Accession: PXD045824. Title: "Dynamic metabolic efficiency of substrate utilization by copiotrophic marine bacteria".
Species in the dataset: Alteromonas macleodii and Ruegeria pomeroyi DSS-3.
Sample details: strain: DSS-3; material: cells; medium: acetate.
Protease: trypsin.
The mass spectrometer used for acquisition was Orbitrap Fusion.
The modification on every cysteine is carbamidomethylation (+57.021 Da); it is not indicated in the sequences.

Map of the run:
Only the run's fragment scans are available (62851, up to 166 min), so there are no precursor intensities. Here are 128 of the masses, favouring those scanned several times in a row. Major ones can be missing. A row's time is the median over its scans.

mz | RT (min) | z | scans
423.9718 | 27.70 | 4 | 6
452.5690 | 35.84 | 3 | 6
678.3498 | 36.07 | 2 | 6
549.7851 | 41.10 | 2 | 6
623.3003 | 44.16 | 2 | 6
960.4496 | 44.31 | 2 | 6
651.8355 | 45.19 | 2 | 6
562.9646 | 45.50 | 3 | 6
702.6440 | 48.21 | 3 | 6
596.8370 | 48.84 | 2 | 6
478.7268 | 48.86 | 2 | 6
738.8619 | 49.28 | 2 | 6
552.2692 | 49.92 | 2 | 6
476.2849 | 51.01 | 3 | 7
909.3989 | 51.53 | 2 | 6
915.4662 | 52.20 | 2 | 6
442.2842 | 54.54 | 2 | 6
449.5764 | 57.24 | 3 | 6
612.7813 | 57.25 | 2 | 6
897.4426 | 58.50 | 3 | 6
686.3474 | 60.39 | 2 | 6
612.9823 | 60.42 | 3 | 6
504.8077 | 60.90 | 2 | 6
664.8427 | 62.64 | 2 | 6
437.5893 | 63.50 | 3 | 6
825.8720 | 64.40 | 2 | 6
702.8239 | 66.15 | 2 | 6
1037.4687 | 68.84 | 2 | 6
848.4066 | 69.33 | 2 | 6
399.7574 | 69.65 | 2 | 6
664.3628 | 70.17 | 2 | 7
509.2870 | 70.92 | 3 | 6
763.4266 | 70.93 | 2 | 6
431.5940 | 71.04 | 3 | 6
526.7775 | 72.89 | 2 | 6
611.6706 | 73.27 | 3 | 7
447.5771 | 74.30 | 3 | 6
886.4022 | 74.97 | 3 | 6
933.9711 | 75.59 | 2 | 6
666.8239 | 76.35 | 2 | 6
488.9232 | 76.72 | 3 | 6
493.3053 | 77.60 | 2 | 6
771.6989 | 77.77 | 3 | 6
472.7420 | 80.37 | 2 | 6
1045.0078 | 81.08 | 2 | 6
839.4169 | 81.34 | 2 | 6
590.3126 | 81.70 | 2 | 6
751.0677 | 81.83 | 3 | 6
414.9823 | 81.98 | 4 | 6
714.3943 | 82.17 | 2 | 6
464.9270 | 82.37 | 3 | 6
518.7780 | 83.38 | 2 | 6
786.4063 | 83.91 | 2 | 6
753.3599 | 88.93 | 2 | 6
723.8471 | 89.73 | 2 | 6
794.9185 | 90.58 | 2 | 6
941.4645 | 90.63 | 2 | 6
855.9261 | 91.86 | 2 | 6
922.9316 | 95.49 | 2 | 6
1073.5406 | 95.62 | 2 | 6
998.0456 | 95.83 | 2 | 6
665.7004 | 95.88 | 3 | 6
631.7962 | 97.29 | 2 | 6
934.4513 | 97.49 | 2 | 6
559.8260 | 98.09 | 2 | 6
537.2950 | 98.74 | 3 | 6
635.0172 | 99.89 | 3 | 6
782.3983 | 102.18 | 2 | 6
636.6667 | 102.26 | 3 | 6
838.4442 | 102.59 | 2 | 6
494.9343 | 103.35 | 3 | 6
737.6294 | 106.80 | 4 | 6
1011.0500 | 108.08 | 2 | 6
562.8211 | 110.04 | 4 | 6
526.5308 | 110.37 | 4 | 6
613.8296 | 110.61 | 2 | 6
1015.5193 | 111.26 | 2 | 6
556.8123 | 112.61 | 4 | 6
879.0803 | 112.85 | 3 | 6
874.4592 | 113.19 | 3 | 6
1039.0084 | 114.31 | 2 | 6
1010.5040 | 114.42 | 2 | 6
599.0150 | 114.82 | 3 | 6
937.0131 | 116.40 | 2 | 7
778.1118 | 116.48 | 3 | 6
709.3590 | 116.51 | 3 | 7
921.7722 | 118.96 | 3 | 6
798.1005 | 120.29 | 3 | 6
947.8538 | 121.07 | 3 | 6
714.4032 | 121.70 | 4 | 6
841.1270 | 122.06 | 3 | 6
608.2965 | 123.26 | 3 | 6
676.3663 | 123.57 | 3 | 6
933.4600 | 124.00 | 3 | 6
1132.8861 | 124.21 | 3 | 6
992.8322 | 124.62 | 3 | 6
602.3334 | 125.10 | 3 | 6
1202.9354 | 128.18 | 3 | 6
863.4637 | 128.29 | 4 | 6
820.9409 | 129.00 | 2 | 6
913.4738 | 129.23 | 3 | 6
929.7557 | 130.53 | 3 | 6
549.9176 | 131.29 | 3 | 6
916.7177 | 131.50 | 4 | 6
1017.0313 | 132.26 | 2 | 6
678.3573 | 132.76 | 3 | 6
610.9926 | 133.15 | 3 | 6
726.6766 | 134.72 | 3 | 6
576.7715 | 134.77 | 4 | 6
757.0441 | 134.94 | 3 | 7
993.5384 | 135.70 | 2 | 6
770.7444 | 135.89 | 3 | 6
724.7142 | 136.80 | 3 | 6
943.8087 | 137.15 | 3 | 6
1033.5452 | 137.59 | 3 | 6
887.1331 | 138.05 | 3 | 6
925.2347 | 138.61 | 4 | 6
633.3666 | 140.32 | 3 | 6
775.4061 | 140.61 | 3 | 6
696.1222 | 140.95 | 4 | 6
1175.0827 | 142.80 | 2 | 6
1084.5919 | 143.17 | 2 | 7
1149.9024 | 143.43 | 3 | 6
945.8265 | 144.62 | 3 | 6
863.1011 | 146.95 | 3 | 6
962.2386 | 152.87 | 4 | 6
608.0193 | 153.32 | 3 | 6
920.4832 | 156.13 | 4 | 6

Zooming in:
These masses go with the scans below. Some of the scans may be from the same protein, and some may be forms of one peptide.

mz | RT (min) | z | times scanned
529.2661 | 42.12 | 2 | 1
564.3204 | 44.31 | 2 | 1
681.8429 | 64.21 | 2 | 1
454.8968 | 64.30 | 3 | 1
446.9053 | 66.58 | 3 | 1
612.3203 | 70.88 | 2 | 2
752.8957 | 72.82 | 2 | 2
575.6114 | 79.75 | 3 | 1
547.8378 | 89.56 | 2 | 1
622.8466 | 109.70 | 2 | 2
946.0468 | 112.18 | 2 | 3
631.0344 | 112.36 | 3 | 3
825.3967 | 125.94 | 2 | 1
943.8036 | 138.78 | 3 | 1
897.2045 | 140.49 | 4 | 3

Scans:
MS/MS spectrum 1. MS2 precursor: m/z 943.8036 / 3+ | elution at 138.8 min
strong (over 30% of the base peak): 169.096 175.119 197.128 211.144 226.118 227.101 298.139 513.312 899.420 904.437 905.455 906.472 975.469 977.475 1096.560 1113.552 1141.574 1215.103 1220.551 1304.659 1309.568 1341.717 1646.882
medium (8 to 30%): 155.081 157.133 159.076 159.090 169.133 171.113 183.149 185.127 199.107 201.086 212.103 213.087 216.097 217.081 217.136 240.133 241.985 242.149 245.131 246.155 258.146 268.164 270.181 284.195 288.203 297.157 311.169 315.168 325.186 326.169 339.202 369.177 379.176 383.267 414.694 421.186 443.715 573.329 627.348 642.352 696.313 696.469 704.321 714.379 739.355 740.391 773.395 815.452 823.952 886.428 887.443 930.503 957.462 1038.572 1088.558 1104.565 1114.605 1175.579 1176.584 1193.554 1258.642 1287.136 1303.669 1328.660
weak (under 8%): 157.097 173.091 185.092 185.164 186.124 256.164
Sequence: KGQEALSPINMGDALGASLAMMEPQLR selected as M+1 (confidence 70%); or KGQEALSPIN(+0.98)MGDALGASLAMMEPQLR (confidence 25%)
The 1 Da shift has two readings: isotope or deamidation.
From: C4-dicarboxylate transport sensor protein DctB (SPO1891, Q5LS77)
Ions assigned, taking the likeliest candidate: 175.119 [y1 +R], 288.203 [y2 +L], 513.312 [y4 +PQ], 642.352 [y5 +E], 773.395 [y6 +M], 904.437 [y7 +M], 975.469 [y8 +A], 1088.558 [y9 +L], 1175.579 [y10 +S], 1303.669 [y12 +GA], 186.124 [b2 +KG], 627.348 [b6], 714.379 [b7 +S], 1038.572 [b10 +PIN], 886.428 [y7-H2O], 443.715 [y7-H2O²⁺], 957.462 [y8-H2O], 169.096 [b2-NH3], 297.157 [b3-NH3], 216.097 [GAS internal], 242.149 [ALG internal], 325.186 [PIN internal], 339.202 [PQL internal], 1176.584 [y10 13C]

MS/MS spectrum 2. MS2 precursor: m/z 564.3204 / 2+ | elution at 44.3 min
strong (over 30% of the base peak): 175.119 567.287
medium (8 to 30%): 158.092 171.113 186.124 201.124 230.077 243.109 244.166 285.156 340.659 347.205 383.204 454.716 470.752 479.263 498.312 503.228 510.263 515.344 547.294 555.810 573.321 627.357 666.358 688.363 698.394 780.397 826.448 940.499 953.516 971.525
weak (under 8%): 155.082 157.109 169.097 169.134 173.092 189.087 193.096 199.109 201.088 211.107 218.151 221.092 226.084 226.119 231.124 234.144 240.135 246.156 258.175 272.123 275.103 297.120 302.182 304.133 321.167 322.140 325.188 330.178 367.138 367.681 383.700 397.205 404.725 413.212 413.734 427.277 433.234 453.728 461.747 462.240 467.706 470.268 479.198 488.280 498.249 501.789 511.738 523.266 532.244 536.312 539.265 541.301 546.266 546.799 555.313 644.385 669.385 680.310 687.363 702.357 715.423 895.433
Sequence: GLNQAEALRR (confidence 90%)
From: C4-dicarboxylate transport sensor protein DctB (SPO1891, Q5LS77)
Ions assigned: 175.119 [y1 +R], 515.344 [y4 +ALR], 644.385 [y5 +E], 715.423 [y6 +A], 479.263 [y8²⁺ +NQ], 171.113 [b2 +GL], 285.156 [b3 +N], 413.212 [b4 +Q], 953.516 [b9], 157.109 [y1-H2O], 158.092 [y1-NH3], 427.277 [y3-NH3], 498.312 [y4-NH3], 627.357 [y5-NH3], 698.394 [y6-NH3], 826.448 [y7-NH3], 413.734 [y7-NH3²⁺], 940.499 [y8-NH3], 470.752 [y8-NH3²⁺], 555.313 [prec-H2O²⁺], 555.810 [prec-NH3²⁺], 173.092 [AE-CO internal], 201.088 [AE internal], 243.109 [NQ internal], 272.123 [AEA internal]
Likely interfering peptide: AGGKHNDLDNVGYTAR/3 at m/z 563.27, with 246.156 [y2], 347.205 [y3], 567.287 [y5], 666.358 [y6], 680.310 [b7], 780.397 [y7], 895.433 [y8]

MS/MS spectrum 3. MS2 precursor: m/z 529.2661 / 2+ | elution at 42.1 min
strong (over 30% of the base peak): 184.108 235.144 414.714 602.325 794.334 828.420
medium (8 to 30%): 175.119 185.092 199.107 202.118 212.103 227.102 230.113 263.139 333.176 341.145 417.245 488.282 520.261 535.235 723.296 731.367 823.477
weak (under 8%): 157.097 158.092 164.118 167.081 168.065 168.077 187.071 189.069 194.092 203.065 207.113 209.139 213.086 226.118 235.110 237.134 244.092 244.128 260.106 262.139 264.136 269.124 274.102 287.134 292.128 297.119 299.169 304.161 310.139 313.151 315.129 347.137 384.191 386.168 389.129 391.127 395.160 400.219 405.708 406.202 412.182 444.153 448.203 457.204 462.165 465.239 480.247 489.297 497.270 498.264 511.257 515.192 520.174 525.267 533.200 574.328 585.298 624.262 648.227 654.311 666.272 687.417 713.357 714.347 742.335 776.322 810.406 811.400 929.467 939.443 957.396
Sequence: QTPENAIER (confidence 99%)
From: C4-dicarboxylate transport sensor protein DctB (SPO1891, Q5LS77)
Ions assigned: 175.119 [y1 +R], 304.161 [y2 +E], 417.245 [y3 +I], 488.282 [y4 +A], 602.325 [y5 +N], 731.367 [y6 +E], 828.420 [y7 +P], 414.714 [y7²⁺], 929.467 [y8 +T], 465.239 [y8²⁺], 230.113 [b2 +QT], 158.092 [y1-NH3], 287.134 [y2-NH3], 400.219 [y3-NH3], 585.298 [y5-NH3], 713.357 [y6-H2O], 714.347 [y6-NH3], 810.406 [y7-H2O], 811.400 [y7-NH3], 405.708 [y7-H2O²⁺], 406.202 [y7-NH3²⁺], 212.103 [b2-H2O], 213.086 [b2-NH3], 310.139 [b3-NH3], 624.262 [b6-NH3], 202.118 [a2], 299.169 [a3], 520.261 [prec-H2O²⁺], 199.107 [TP internal], 227.102 [PE internal], 244.092 [EN internal], 297.119 [ENA-H2O internal], 315.129 [ENA internal], 341.145 [PEN internal], 412.182 [PENA internal], 525.267 [PENAI internal], 654.311 [PENAIE internal]
Likely interfering peptide: VYAGMSDADK/2 at m/z 528.74, with 262.139 [y2], 263.139 [b2], 333.176 [y3], 448.203 [y4], 535.235 [y5], 666.272 [y6], 723.296 [y7], 794.334 [y8], 957.396 [y9]

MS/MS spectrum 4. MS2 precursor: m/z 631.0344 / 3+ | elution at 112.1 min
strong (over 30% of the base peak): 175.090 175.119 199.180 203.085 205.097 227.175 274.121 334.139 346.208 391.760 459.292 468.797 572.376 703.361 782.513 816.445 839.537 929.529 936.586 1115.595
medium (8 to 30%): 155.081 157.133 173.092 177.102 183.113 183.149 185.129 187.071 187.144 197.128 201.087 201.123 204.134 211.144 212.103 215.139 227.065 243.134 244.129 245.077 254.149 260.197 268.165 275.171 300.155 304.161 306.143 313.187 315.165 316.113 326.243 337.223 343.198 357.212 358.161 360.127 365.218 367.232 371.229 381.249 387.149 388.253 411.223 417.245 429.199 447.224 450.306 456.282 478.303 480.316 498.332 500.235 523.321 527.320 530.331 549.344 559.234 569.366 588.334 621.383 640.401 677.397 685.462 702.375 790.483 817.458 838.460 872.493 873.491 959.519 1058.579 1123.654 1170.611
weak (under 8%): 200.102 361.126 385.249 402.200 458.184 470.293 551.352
Sequence: IIVTAAAEDAPGPLLAQLK (confidence 99%)
From: Protein-L-isoaspartate O-methyltransferase (pcm, Q5LQ09)
Ions assigned: 260.197 [y2 +LK], 388.253 [y3 +Q], 459.292 [y4 +A], 572.376 [y5 +L], 685.462 [y6 +L], 782.513 [y7 +P], 391.760 [y7²⁺], 839.537 [y8 +G], 936.586 [y9 +P], 468.797 [y9²⁺], 227.175 [b2 +II], 326.243 [b3 +V], 498.332 [b5 +TA], 569.366 [b6 +A], 640.401 [b7 +A], 371.229 [y3-NH3], 480.316 [b5-H2O], 551.352 [b6-H2O], 199.180 [a2], 244.129 [TAA internal], 268.165 [GPL internal], 313.187 [LAQ internal], 315.165 [TAAA internal], 316.113 [AED internal], 343.198 [VTAA internal], 365.218 [PGPL internal], 381.249 [GPLL internal], 387.149 [AAED internal], 478.303 [PGPLL internal], 523.321 [PLLAQ internal]
Likely interfering peptide: FGELLDELAAGK/2 at m/z 631.83, with 204.134 [y2], 205.097 [b2], 275.171 [y3], 334.139 [b3], 346.208 [y4], 447.224 [b4], 588.334 [y6], 703.361 [y7], 816.445 [y8], 929.529 [y9], 1058.579 [y10], 1115.595 [y11]

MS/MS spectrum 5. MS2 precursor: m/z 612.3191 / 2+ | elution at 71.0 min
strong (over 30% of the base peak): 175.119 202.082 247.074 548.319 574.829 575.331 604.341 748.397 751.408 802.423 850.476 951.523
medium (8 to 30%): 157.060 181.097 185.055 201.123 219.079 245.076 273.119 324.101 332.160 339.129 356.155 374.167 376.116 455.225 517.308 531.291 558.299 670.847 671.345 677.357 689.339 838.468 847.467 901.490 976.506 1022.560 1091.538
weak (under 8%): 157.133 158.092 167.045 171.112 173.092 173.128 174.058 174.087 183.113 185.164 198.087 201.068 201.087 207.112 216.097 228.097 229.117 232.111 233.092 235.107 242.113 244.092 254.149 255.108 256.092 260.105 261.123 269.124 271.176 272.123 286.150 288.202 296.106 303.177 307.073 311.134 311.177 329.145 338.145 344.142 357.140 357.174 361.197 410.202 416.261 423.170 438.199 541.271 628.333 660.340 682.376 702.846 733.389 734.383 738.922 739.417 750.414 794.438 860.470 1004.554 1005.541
Sequence: SNATVFSTIQR (confidence 99%)
From: C4-dicarboxylate transport sensor protein DctB (SPO1891, Q5LS77)
Ions assigned: 175.119 [y1 +R], 303.177 [y2 +Q], 416.261 [y3 +I], 517.308 [y4 +T], 604.341 [y5 +S], 751.408 [y6 +F], 850.476 [y7 +V], 951.523 [y8 +T], 1022.560 [y9 +A], 202.082 [b2 +SN], 273.119 [b3 +A], 374.167 [b4 +T], 158.092 [y1-NH3], 286.150 [y2-NH3], 734.383 [y6-NH3], 1004.554 [y9-H2O], 1005.541 [y9-NH3], 185.055 [b2-NH3], 255.108 [b3-H2O], 256.092 [b3-NH3], 356.155 [b4-H2O], 357.140 [b4-NH3], 455.225 [b5-H2O], 174.087 [a2], 173.092 [AT internal], 173.128 [TV-CO internal], 183.113 [TV-H2O internal], 201.123 [TV internal], 207.112 [FS-CO internal], 235.107 [FS internal]
Likely interfering peptide: MDEVAEPYIR/2 at m/z 611.79, with 247.074 [b2], 288.202 [y2], 376.116 [b3], 548.319 [y4], 677.357 [y5], 748.397 [y6], 847.467 [y7], 976.506 [y8], 1091.538 [y9]

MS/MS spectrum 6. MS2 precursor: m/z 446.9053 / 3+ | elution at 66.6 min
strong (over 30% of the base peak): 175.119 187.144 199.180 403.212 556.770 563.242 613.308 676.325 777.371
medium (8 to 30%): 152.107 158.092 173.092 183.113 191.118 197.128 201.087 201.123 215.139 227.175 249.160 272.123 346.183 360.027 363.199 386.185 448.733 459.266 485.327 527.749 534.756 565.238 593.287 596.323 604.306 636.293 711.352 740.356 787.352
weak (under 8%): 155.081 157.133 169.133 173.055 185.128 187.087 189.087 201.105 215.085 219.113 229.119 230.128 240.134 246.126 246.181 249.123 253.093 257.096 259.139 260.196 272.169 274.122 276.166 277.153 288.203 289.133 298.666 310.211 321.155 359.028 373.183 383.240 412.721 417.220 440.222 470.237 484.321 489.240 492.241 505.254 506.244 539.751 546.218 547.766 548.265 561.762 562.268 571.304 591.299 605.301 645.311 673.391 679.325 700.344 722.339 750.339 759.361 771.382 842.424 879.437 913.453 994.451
Sequence: LLTDRFTESTR (confidence 99%)
From: C4-dicarboxylate transport sensor protein DctB (SPO1891, Q5LS77)
Ions assigned: 175.119 [y1 +R], 276.166 [y2 +T], 363.199 [y3 +S], 492.241 [y4 +E], 593.287 [y5 +T], 740.356 [y6 +F], 448.733 [y7²⁺ +R], 506.244 [y8²⁺ +D], 556.770 [y9²⁺ +T], 613.308 [y10²⁺ +L], 227.175 [b2 +LL], 158.092 [y1-NH3], 259.139 [y2-NH3], 722.339 [y6-H2O], 879.437 [y7-NH3], 440.222 [y7-NH3²⁺], 994.451 [y8-NH3], 547.766 [y9-H2O²⁺], 604.306 [y10-H2O²⁺], 310.211 [b3-H2O], 199.180 [a2], 373.183 [TDR internal]
Likely interfering peptide: LIAEAAAEGMHVK/3 at m/z 447.24, with 246.181 [y2], 383.240 [y3], 571.304 [y5], 700.344 [y6], 771.382 [y7], 913.453 [y9]

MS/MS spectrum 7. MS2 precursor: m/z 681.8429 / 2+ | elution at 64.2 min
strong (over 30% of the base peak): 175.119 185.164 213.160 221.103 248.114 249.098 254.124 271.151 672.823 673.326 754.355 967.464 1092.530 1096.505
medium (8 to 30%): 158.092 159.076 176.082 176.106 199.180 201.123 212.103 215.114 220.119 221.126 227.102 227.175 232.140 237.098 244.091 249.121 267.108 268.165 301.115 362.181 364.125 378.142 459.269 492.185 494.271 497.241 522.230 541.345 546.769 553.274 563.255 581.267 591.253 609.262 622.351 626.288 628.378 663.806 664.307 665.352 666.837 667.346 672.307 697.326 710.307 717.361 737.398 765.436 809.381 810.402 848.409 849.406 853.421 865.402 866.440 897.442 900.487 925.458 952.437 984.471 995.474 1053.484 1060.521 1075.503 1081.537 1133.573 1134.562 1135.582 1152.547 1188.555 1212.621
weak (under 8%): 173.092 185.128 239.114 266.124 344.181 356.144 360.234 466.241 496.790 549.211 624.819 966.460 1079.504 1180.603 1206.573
Sequence: NRPEEALSSFGR (confidence 99%)
From: C4-dicarboxylate transport sensor protein DctB (SPO1891, Q5LS77)
Ions assigned: 175.119 [y1 +R], 232.140 [y2 +G], 466.241 [y4 +SF], 553.274 [y5 +S], 737.398 [y7 +AL], 866.440 [y8 +E], 995.474 [y9 +E], 1092.530 [y10 +P], 546.769 [y10²⁺], 624.819 [y11²⁺ +R], 271.151 [b2 +NR], 497.241 [b4 +PE], 626.288 [b5 +E], 697.326 [b6 +A], 810.402 [b7 +L], 897.442 [b8 +S], 984.471 [b9 +S], 1188.555 [b11 +FG], 158.092 [y1-NH3], 215.114 [y2-NH3], 362.181 [y3-NH3], 849.406 [y8-NH3], 1075.503 [y10-NH3], 254.124 [b2-NH3], 609.262 [b5-NH3], 966.460 [b9-H2O], 673.326 [prec-NH3²⁺], 185.128 [AL internal], 201.123 [LS internal], 227.102 [PE internal], 356.144 [PEE internal]
Likely interfering peptide: IIATLMGNADKGR/2 at m/z 680.37, with 227.175 [b2], 360.234 [y3], 717.361 [y7], 848.409 [y8], 1133.573 [y11]

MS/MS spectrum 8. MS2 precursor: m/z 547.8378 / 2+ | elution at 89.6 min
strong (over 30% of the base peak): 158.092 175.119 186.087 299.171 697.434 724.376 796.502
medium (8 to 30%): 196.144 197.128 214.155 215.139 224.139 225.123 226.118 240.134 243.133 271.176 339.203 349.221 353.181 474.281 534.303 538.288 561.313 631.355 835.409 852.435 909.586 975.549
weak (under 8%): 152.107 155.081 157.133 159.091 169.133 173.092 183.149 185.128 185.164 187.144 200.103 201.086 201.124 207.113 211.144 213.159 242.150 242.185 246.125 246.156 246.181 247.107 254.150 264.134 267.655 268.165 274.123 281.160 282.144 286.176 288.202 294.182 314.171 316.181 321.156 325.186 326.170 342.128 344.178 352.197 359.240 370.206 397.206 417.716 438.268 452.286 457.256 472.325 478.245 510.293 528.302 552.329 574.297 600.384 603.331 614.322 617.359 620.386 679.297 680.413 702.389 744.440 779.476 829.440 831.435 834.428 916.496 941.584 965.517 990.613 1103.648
Sequence: NAIVPQLLAR (confidence 99%)
From: C4-dicarboxylate transport sensor protein DctB (SPO1891, Q5LS77)
Ions assigned: 175.119 [y1 +R], 246.156 [y2 +A], 359.240 [y3 +L], 472.325 [y4 +L], 600.384 [y5 +Q], 697.434 [y6 +P], 349.221 [y6²⁺], 796.502 [y7 +V], 909.586 [y8 +I], 186.087 [b2 +NA], 299.171 [b3 +I], 680.413 [y6-NH3], 779.476 [y7-NH3], 281.160 [b3-H2O], 282.144 [b3-NH3], 158.092 [a2], 271.176 [a3], 157.133 [AI-CO internal], 169.133 [VP-CO internal], 185.128 [AI internal], 185.164 [IV-CO internal], 197.128 [VP internal], 213.159 [IV internal], 214.155 [QL-CO internal], 226.118 [PQ internal], 242.150 [QL internal], 325.186 [VPQ internal], 339.203 [PQL internal], 438.268 [IVPQ internal], 452.286 [PQLL internal]

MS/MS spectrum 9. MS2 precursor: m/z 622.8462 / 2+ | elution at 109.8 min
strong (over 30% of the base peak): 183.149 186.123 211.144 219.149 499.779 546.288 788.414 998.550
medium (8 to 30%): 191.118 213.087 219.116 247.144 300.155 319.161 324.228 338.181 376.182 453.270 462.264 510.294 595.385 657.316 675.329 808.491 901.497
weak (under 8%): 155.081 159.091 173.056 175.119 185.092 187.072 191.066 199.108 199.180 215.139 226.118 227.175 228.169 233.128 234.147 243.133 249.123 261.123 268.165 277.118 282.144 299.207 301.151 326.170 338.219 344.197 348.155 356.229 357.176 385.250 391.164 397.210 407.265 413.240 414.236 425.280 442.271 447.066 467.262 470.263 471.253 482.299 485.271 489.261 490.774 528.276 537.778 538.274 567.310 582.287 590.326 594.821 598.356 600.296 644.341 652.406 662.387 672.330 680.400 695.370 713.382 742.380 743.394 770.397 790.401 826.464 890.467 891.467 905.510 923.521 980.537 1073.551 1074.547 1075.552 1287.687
Sequence: FVPLLEGLGKDG (confidence 99%)
From: Protein-L-isoaspartate O-methyltransferase (pcm, Q5LQ09)
Ions assigned: 191.066 [y2 +DG], 319.161 [y3 +K], 376.182 [y4 +G], 489.261 [y5 +L], 546.288 [y6 +G], 675.329 [y7 +E], 788.414 [y8 +L], 901.497 [y9 +L], 998.550 [y10 +P], 499.779 [y10²⁺], 247.144 [b2 +FV], 344.197 [b3 +P], 173.056 [y2-H2O], 301.151 [y3-H2O], 471.253 [y5-H2O], 528.276 [y6-H2O], 657.316 [y7-H2O], 770.397 [y8-H2O], 980.537 [y10-H2O], 490.774 [y10-H2O²⁺], 219.149 [a2], 183.149 [PL-CO internal], 186.123 [GK internal], 187.072 [EG internal], 199.180 [LL-CO internal], 211.144 [PL internal], 215.139 [LE-CO internal], 227.175 [LL internal], 243.133 [LE internal], 282.144 [LEG-H2O internal], 299.207 [LGK internal], 300.155 [LEG internal], 324.228 [PLL internal], 356.229 [GLGK internal], 357.176 [EGLG internal], 413.240 [LLEG internal], 414.236 [LGKD internal], 453.270 [PLLE internal], 510.294 [PLLEG internal]

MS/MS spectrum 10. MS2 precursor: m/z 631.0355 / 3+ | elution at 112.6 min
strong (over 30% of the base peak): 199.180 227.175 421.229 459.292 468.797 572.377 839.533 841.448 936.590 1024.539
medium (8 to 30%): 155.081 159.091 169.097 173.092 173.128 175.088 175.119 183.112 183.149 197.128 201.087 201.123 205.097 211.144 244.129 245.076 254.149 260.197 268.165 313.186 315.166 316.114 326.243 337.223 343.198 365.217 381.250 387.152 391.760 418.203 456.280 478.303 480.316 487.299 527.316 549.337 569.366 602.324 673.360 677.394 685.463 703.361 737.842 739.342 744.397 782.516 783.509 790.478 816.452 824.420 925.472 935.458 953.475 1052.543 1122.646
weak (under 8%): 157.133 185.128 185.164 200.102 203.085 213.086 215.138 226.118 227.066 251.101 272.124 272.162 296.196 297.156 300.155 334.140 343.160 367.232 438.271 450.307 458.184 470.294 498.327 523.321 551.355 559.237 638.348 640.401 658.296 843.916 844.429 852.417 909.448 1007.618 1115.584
The same precursor as scan 4. Shared peaks include scan 4's y4, y5, y6, y7, y7²⁺, y8, y9 and y9²⁺.
Sequence: IIVTAAAEDAPGPLLAQLK (confidence 99%)
From: Protein-L-isoaspartate O-methyltransferase (pcm, Q5LQ09)
Ions assigned: 260.197 [y2 +LK], 459.292 [y4 +AQ], 572.377 [y5 +L], 685.463 [y6 +L], 782.516 [y7 +P], 391.760 [y7²⁺], 839.533 [y8 +G], 936.590 [y9 +P], 468.797 [y9²⁺], 1007.618 [y10 +A], 1122.646 [y11 +D], 227.175 [b2 +II], 326.243 [b3 +V], 498.327 [b5 +TA], 569.366 [b6 +A], 640.401 [b7 +A], 480.316 [b5-H2O], 551.355 [b6-H2O], 199.180 [a2], 226.118 [APG internal], 244.129 [TAA internal], 254.149 [VTA-H2O internal], 268.165 [GPL internal], 272.124 [AAE internal], 272.162 [VTA internal], 313.186 [LAQ internal], 315.166 [TAAA internal], 316.114 [AED internal], 343.160 [AAAE internal], 343.198 [VTAA internal], 365.217 [PGPL internal], 381.250 [GPLL internal], 387.152 [AAED internal], 478.303 [PGPLL internal], 523.321 [PLLAQ internal], 549.337 [PGPLLA internal]

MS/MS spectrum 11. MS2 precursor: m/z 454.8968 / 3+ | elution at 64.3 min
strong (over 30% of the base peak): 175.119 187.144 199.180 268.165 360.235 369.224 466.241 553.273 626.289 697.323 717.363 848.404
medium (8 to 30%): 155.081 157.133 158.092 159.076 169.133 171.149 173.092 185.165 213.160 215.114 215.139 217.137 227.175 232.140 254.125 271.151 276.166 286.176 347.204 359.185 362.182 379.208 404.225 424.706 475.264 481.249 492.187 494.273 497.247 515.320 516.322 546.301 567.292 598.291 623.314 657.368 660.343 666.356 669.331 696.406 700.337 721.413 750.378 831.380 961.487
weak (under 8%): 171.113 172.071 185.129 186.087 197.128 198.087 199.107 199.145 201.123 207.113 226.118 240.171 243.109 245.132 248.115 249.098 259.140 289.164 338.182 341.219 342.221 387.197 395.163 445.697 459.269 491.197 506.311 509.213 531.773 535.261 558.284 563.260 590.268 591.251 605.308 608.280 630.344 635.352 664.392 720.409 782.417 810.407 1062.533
The same neutral mass as scan 7, at another charge and at about the same time. Recurring here: scan 7's b4, b5, b6, b7, y1, y2, y4 and y5.
Sequence: NRPEEALSSFGR (confidence 99%)
From: C4-dicarboxylate transport sensor protein DctB (SPO1891, Q5LS77)
Ions assigned: 175.119 [y1 +R], 232.140 [y2 +G], 379.208 [y3 +F], 466.241 [y4 +S], 553.273 [y5 +S], 666.356 [y6 +L], 271.151 [b2 +NR], 497.247 [b4 +PE], 626.289 [b5 +E], 697.323 [b6 +A], 810.407 [b7 +L], 158.092 [y1-NH3], 215.114 [y2-NH3], 362.182 [y3-NH3], 535.261 [y5-H2O], 254.125 [b2-NH3], 608.280 [b5-H2O], 598.291 [a5], 669.331 [a6], 782.417 [a7]
Likely interfering peptide: IIATLMGNADKGR/3 at m/z 453.92, with 227.175 [b2], 360.235 [y3], 475.264 [y4], 546.301 [y5], 660.343 [y6], 717.363 [y7], 848.404 [y8], 961.487 [y9], 1062.533 [y10]

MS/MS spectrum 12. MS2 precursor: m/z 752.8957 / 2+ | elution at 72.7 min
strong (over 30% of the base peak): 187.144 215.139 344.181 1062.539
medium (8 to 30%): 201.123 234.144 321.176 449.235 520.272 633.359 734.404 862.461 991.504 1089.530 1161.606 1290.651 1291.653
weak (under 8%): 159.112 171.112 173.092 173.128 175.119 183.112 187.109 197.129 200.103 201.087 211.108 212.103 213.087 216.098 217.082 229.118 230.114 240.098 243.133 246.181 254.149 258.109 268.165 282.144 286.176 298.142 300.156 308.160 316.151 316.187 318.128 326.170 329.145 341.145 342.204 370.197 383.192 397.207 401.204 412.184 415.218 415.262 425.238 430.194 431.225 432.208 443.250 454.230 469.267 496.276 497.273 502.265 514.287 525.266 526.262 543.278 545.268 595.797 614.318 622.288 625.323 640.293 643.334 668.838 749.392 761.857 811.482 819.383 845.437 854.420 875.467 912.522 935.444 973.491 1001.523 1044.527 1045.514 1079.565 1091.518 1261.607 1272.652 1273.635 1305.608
Sequence: TLEVAEQTLAQSSK (confidence 99%)
From: C4-dicarboxylate transport sensor protein DctB (SPO1891, Q5LS77)
Ions assigned: 234.144 [y2 +SK], 321.176 [y3 +S], 449.235 [y4 +Q], 520.272 [y5 +A], 633.359 [y6 +L], 734.404 [y7 +T], 862.461 [y8 +Q], 991.504 [y9 +E], 1062.539 [y10 +A], 1161.606 [y11 +V], 1290.651 [y12 +E], 215.139 [b2 +TL], 344.181 [b3 +E], 443.250 [b4 +V], 514.287 [b5 +A], 643.334 [b6 +E], 431.225 [y4-H2O], 432.208 [y4-NH3], 502.265 [y5-H2O], 845.437 [y8-NH3], 973.491 [y9-H2O], 1044.527 [y10-H2O], 1045.514 [y10-NH3], 1272.652 [y12-H2O], 1273.635 [y12-NH3], 197.129 [b2-H2O], 326.170 [b3-H2O], 425.238 [b4-H2O], 496.276 [b5-H2O], 625.323 [b6-H2O], 854.420 [b8-H2O], 187.144 [a2], 316.187 [a3], 171.112 [VA internal], 173.092 [AE-CO internal], 200.103 [AQ internal], 201.087 [AE internal], 211.108 [EV-H2O internal], 212.103 [QT-H2O internal], 216.098 [QS internal], 229.118 [EV internal], 230.114 [QT internal], 240.098 [EQ-H2O internal], 243.133 [LE internal], 258.109 [EQ internal], 268.165 [TLA-H2O internal], 282.144 [EVA-H2O internal], 286.176 [TLA internal], 300.156 [EVA internal], 329.145 [AEQ internal], 342.204 [LEV internal], 430.194 [AEQT internal], 1291.653 [y12 13C]
Likely interfering peptide: VTDTPGGEAFEVAGR/2 at m/z 753.36, with 175.119 [y1], 201.123 [b2], 316.151 [b3], 749.392 [y7], 1089.530 [y11], 1305.608 [y13]

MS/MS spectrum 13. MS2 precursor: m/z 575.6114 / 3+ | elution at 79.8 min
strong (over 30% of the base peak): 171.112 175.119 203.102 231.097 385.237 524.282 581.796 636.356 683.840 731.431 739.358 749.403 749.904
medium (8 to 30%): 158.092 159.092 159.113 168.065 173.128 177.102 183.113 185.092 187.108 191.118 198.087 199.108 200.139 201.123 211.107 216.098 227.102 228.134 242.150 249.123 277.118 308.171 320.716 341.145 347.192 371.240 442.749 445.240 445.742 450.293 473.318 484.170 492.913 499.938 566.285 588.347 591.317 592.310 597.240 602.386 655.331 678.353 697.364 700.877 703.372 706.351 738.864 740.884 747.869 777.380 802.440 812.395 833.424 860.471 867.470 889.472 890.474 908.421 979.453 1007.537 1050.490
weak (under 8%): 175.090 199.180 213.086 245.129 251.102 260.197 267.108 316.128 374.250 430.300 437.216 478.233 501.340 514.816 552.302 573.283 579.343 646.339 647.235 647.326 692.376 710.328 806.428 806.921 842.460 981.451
Sequence: TEQGFDYDELRPVR (confidence 99%)
From: Protein-L-isoaspartate O-methyltransferase (pcm, Q5LQ09)
Ions assigned: 175.119 [y1 +R], 371.240 [y3 +PV], 320.716 [y5²⁺ +LR], 385.237 [y6²⁺ +E], 442.749 [y7²⁺ +D], 524.282 [y8²⁺ +Y], 581.796 [y9²⁺ +D], 655.331 [y10²⁺ +F], 683.840 [y11²⁺ +G], 747.869 [y12²⁺ +Q], 812.395 [y13²⁺ +E], 231.097 [b2 +TE], 158.092 [y1-NH3], 867.470 [y7-NH3], 573.283 [y9-NH3²⁺], 738.864 [y12-H2O²⁺], 739.358 [y12-NH3²⁺], 213.086 [b2-H2O], 341.145 [b3-H2O], 203.102 [a2]

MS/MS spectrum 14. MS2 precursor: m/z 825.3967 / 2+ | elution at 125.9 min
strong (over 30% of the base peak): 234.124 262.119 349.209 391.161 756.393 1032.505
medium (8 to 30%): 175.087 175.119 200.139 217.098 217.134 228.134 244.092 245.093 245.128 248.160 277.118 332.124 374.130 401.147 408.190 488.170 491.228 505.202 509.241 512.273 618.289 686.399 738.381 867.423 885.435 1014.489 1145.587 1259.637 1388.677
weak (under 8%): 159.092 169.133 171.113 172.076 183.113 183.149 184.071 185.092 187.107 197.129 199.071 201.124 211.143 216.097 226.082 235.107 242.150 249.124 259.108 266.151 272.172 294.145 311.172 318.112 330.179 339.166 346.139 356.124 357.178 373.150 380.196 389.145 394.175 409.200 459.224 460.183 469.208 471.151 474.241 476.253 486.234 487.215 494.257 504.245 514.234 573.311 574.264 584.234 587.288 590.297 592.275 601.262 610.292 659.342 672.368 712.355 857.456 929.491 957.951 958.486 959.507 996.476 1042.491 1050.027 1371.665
Sequence: NFENIFEPFYTTK (confidence 99%)
From: C4-dicarboxylate transport sensor protein DctB (SPO1891, Q5LS77)
Ions assigned: 248.160 [y2 +TK], 349.209 [y3 +T], 512.273 [y4 +Y], 659.342 [y5 +F], 756.393 [y6 +P], 885.435 [y7 +E], 1032.505 [y8 +F], 1145.587 [y9 +I], 1259.637 [y10 +N], 1388.677 [y11 +E], 262.119 [b2 +NF], 391.161 [b3 +E], 505.202 [b4 +N], 618.289 [b5 +I], 494.257 [y4-H2O], 738.381 [y6-H2O], 867.423 [y7-H2O], 1014.489 [y8-H2O], 245.093 [b2-NH3], 373.150 [b3-H2O], 374.130 [b3-NH3], 601.262 [b5-NH3], 234.124 [a2], 590.297 [a5], 200.139 [NI-CO internal], 216.097 [EN-CO internal], 217.134 [PF-CO internal], 226.082 [EN-H2O internal], 228.134 [NI internal], 244.092 [EN internal], 245.128 [PF internal], 249.124 [FE-CO internal], 259.108 [FE-H2O internal], 277.118 [FE internal], 339.166 [ENI-H2O internal], 357.178 [ENI internal], 408.190 [PFY internal], 504.245 [FENI internal], 509.241 [PFYT internal], 610.292 [PFYTT internal]

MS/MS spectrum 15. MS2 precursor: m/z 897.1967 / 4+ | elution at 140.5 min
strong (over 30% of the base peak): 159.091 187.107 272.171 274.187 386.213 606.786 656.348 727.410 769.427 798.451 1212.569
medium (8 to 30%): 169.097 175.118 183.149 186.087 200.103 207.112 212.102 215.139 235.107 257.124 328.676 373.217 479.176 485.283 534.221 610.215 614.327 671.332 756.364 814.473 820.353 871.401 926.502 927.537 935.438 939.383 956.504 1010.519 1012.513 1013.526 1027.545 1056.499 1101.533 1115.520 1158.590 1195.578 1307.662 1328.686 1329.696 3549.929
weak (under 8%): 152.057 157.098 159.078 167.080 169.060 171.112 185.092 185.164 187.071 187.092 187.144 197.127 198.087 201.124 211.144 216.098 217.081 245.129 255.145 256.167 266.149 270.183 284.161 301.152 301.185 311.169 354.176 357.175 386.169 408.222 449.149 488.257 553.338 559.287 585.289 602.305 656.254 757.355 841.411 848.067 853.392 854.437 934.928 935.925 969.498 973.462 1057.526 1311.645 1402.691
Sequence: AYEDMPLPIACGQTISQPSVVGLMTQALEVNPR (confidence 99%)
From: Protein-L-isoaspartate O-methyltransferase (pcm, Q5LQ09)
Ions assigned: 175.118 [y1 +R], 272.171 [y2 +P], 386.213 [y3 +N], 485.283 [y4 +V], 614.327 [y5 +E], 727.410 [y6 +L], 798.451 [y7 +A], 926.502 [y8 +Q], 1027.545 [y9 +T], 1158.590 [y10 +M], 1328.686 [y12 +GL], 235.107 [b2 +AY], 479.176 [b4 +ED], 610.215 [b5 +M], 820.353 [b7 +PL], 1101.533 [b10 +PIA], 255.145 [y2-NH3], 1010.519 [y9-NH3], 207.112 [a2], 256.167 [VVG internal], 266.149 [PSV-H2O internal], 284.161 [PSV internal], 301.152 [TQA internal], 311.169 [VNP internal], 1329.696 [y12 13C]

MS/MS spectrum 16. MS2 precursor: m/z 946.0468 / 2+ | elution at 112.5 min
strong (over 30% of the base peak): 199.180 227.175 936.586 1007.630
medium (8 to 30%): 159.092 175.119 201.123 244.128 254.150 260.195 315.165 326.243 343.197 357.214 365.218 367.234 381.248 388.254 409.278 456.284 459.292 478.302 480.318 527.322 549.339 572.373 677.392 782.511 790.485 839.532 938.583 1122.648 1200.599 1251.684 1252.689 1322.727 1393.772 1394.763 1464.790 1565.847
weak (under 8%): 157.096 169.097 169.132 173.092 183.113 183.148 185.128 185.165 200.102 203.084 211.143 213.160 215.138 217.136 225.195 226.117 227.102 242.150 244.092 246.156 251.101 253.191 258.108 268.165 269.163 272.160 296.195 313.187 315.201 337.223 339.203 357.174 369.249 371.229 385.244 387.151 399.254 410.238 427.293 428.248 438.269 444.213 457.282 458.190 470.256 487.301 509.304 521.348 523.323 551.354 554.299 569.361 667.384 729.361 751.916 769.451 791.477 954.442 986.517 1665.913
Same neutral mass as scan 4, in a different charge state and at about the same time. Shared peaks include scan 4's b6, y2, y3, y4, y5, y7, y8 and y9.
Sequence: IIVTAAAEDAPGPLLAQLK (confidence 99%)
From: Protein-L-isoaspartate O-methyltransferase (pcm, Q5LQ09)
Ions assigned: 260.195 [y2 +LK], 388.254 [y3 +Q], 459.292 [y4 +A], 572.373 [y5 +L], 782.511 [y7 +PL], 839.532 [y8 +G], 936.586 [y9 +P], 1007.630 [y10 +A], 1122.648 [y11 +D], 1251.684 [y12 +E], 1322.727 [y13 +A], 1393.772 [y14 +A], 1464.790 [y15 +A], 1565.847 [y16 +T], 227.175 [b2 +II], 326.243 [b3 +V], 427.293 [b4 +T], 569.361 [b6 +AA], 769.451 [b8 +AE], 371.229 [y3-NH3], 409.278 [b4-H2O], 480.318 [b5-H2O], 551.354 [b6-H2O], 199.180 [a2], 169.097 [AP internal], 173.092 [TA internal], 183.113 [VT-H2O internal], 183.148 [PL-CO internal], 185.128 [LA internal], 185.165 [IV-CO internal], 200.102 [AQ internal], 201.123 [VT internal], 211.143 [PL internal], 213.160 [IV internal], 226.117 [APG internal], 242.150 [QL internal], 244.128 [TAA internal], 254.150 [VTA-H2O internal], 268.165 [GPL internal], 272.160 [VTA internal], 313.187 [LAQ internal], 315.165 [TAAA internal], 343.197 [VTAA internal], 365.218 [PGPL internal], 381.248 [GPLL internal], 385.244 [IVTA internal], 387.151 [AAED internal], 478.302 [PGPLL internal], 523.323 [PLLAQ internal], 549.339 [PGPLLA internal], 1252.689 [y12 13C], 1394.763 [y14 13C]

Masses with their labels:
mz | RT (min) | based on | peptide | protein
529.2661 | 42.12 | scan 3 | QTPENAIER | C4-dicarboxylate transport sensor protein DctB (Q5LS77)
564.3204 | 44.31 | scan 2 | GLNQAEALRR | C4-dicarboxylate transport sensor protein DctB (Q5LS77)
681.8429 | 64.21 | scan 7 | NRPEEALSSFGR | C4-dicarboxylate transport sensor protein DctB (Q5LS77)
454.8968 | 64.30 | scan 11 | NRPEEALSSFGR | C4-dicarboxylate transport sensor protein DctB (Q5LS77)
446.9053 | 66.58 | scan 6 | LLTDRFTESTR | C4-dicarboxylate transport sensor protein DctB (Q5LS77)
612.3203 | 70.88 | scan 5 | SNATVFSTIQR | C4-dicarboxylate transport sensor protein DctB (Q5LS77)
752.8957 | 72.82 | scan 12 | TLEVAEQTLAQSSK | C4-dicarboxylate transport sensor protein DctB (Q5LS77)
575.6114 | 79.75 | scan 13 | TEQGFDYDELRPVR | pcm
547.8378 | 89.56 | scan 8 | NAIVPQLLAR | C4-dicarboxylate transport sensor protein DctB (Q5LS77)
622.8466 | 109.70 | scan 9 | FVPLLEGLGKDG | pcm
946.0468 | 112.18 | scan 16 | IIVTAAAEDAPGPLLAQLK | pcm
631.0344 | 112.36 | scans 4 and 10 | IIVTAAAEDAPGPLLAQLK | pcm
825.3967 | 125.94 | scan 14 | NFENIFEPFYTTK | C4-dicarboxylate transport sensor protein DctB (Q5LS77)
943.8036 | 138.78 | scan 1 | KGQEALSPINMGDALGASLAMMEPQLR selected as M+1 (uncertain) | C4-dicarboxylate transport sensor protein DctB (Q5LS77)
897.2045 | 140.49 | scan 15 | AYEDMPLPIACGQTISQPSVVGLMTQALEVNPR | pcm

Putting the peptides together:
- Scans 1, 2, 3, 5, 6, 7, 8, 11, 12 and 14: 9 peptides of C4-dicarboxylate transport sensor protein DctB (SPO1891, Q5LS77). These scans cover residues 44-54, 75-84, 150-160, 222-240, 349-362, 398-409, 430-456 and 526-538 of its 589 residues.
- Scans 4, 9, 10, 13, 15 and 16: 4 peptides of Protein-L-isoaspartate O-methyltransferase (pcm, Q5LQ09). These scans cover residues 47-79, 148-166 and 190-215 of its 215 residues.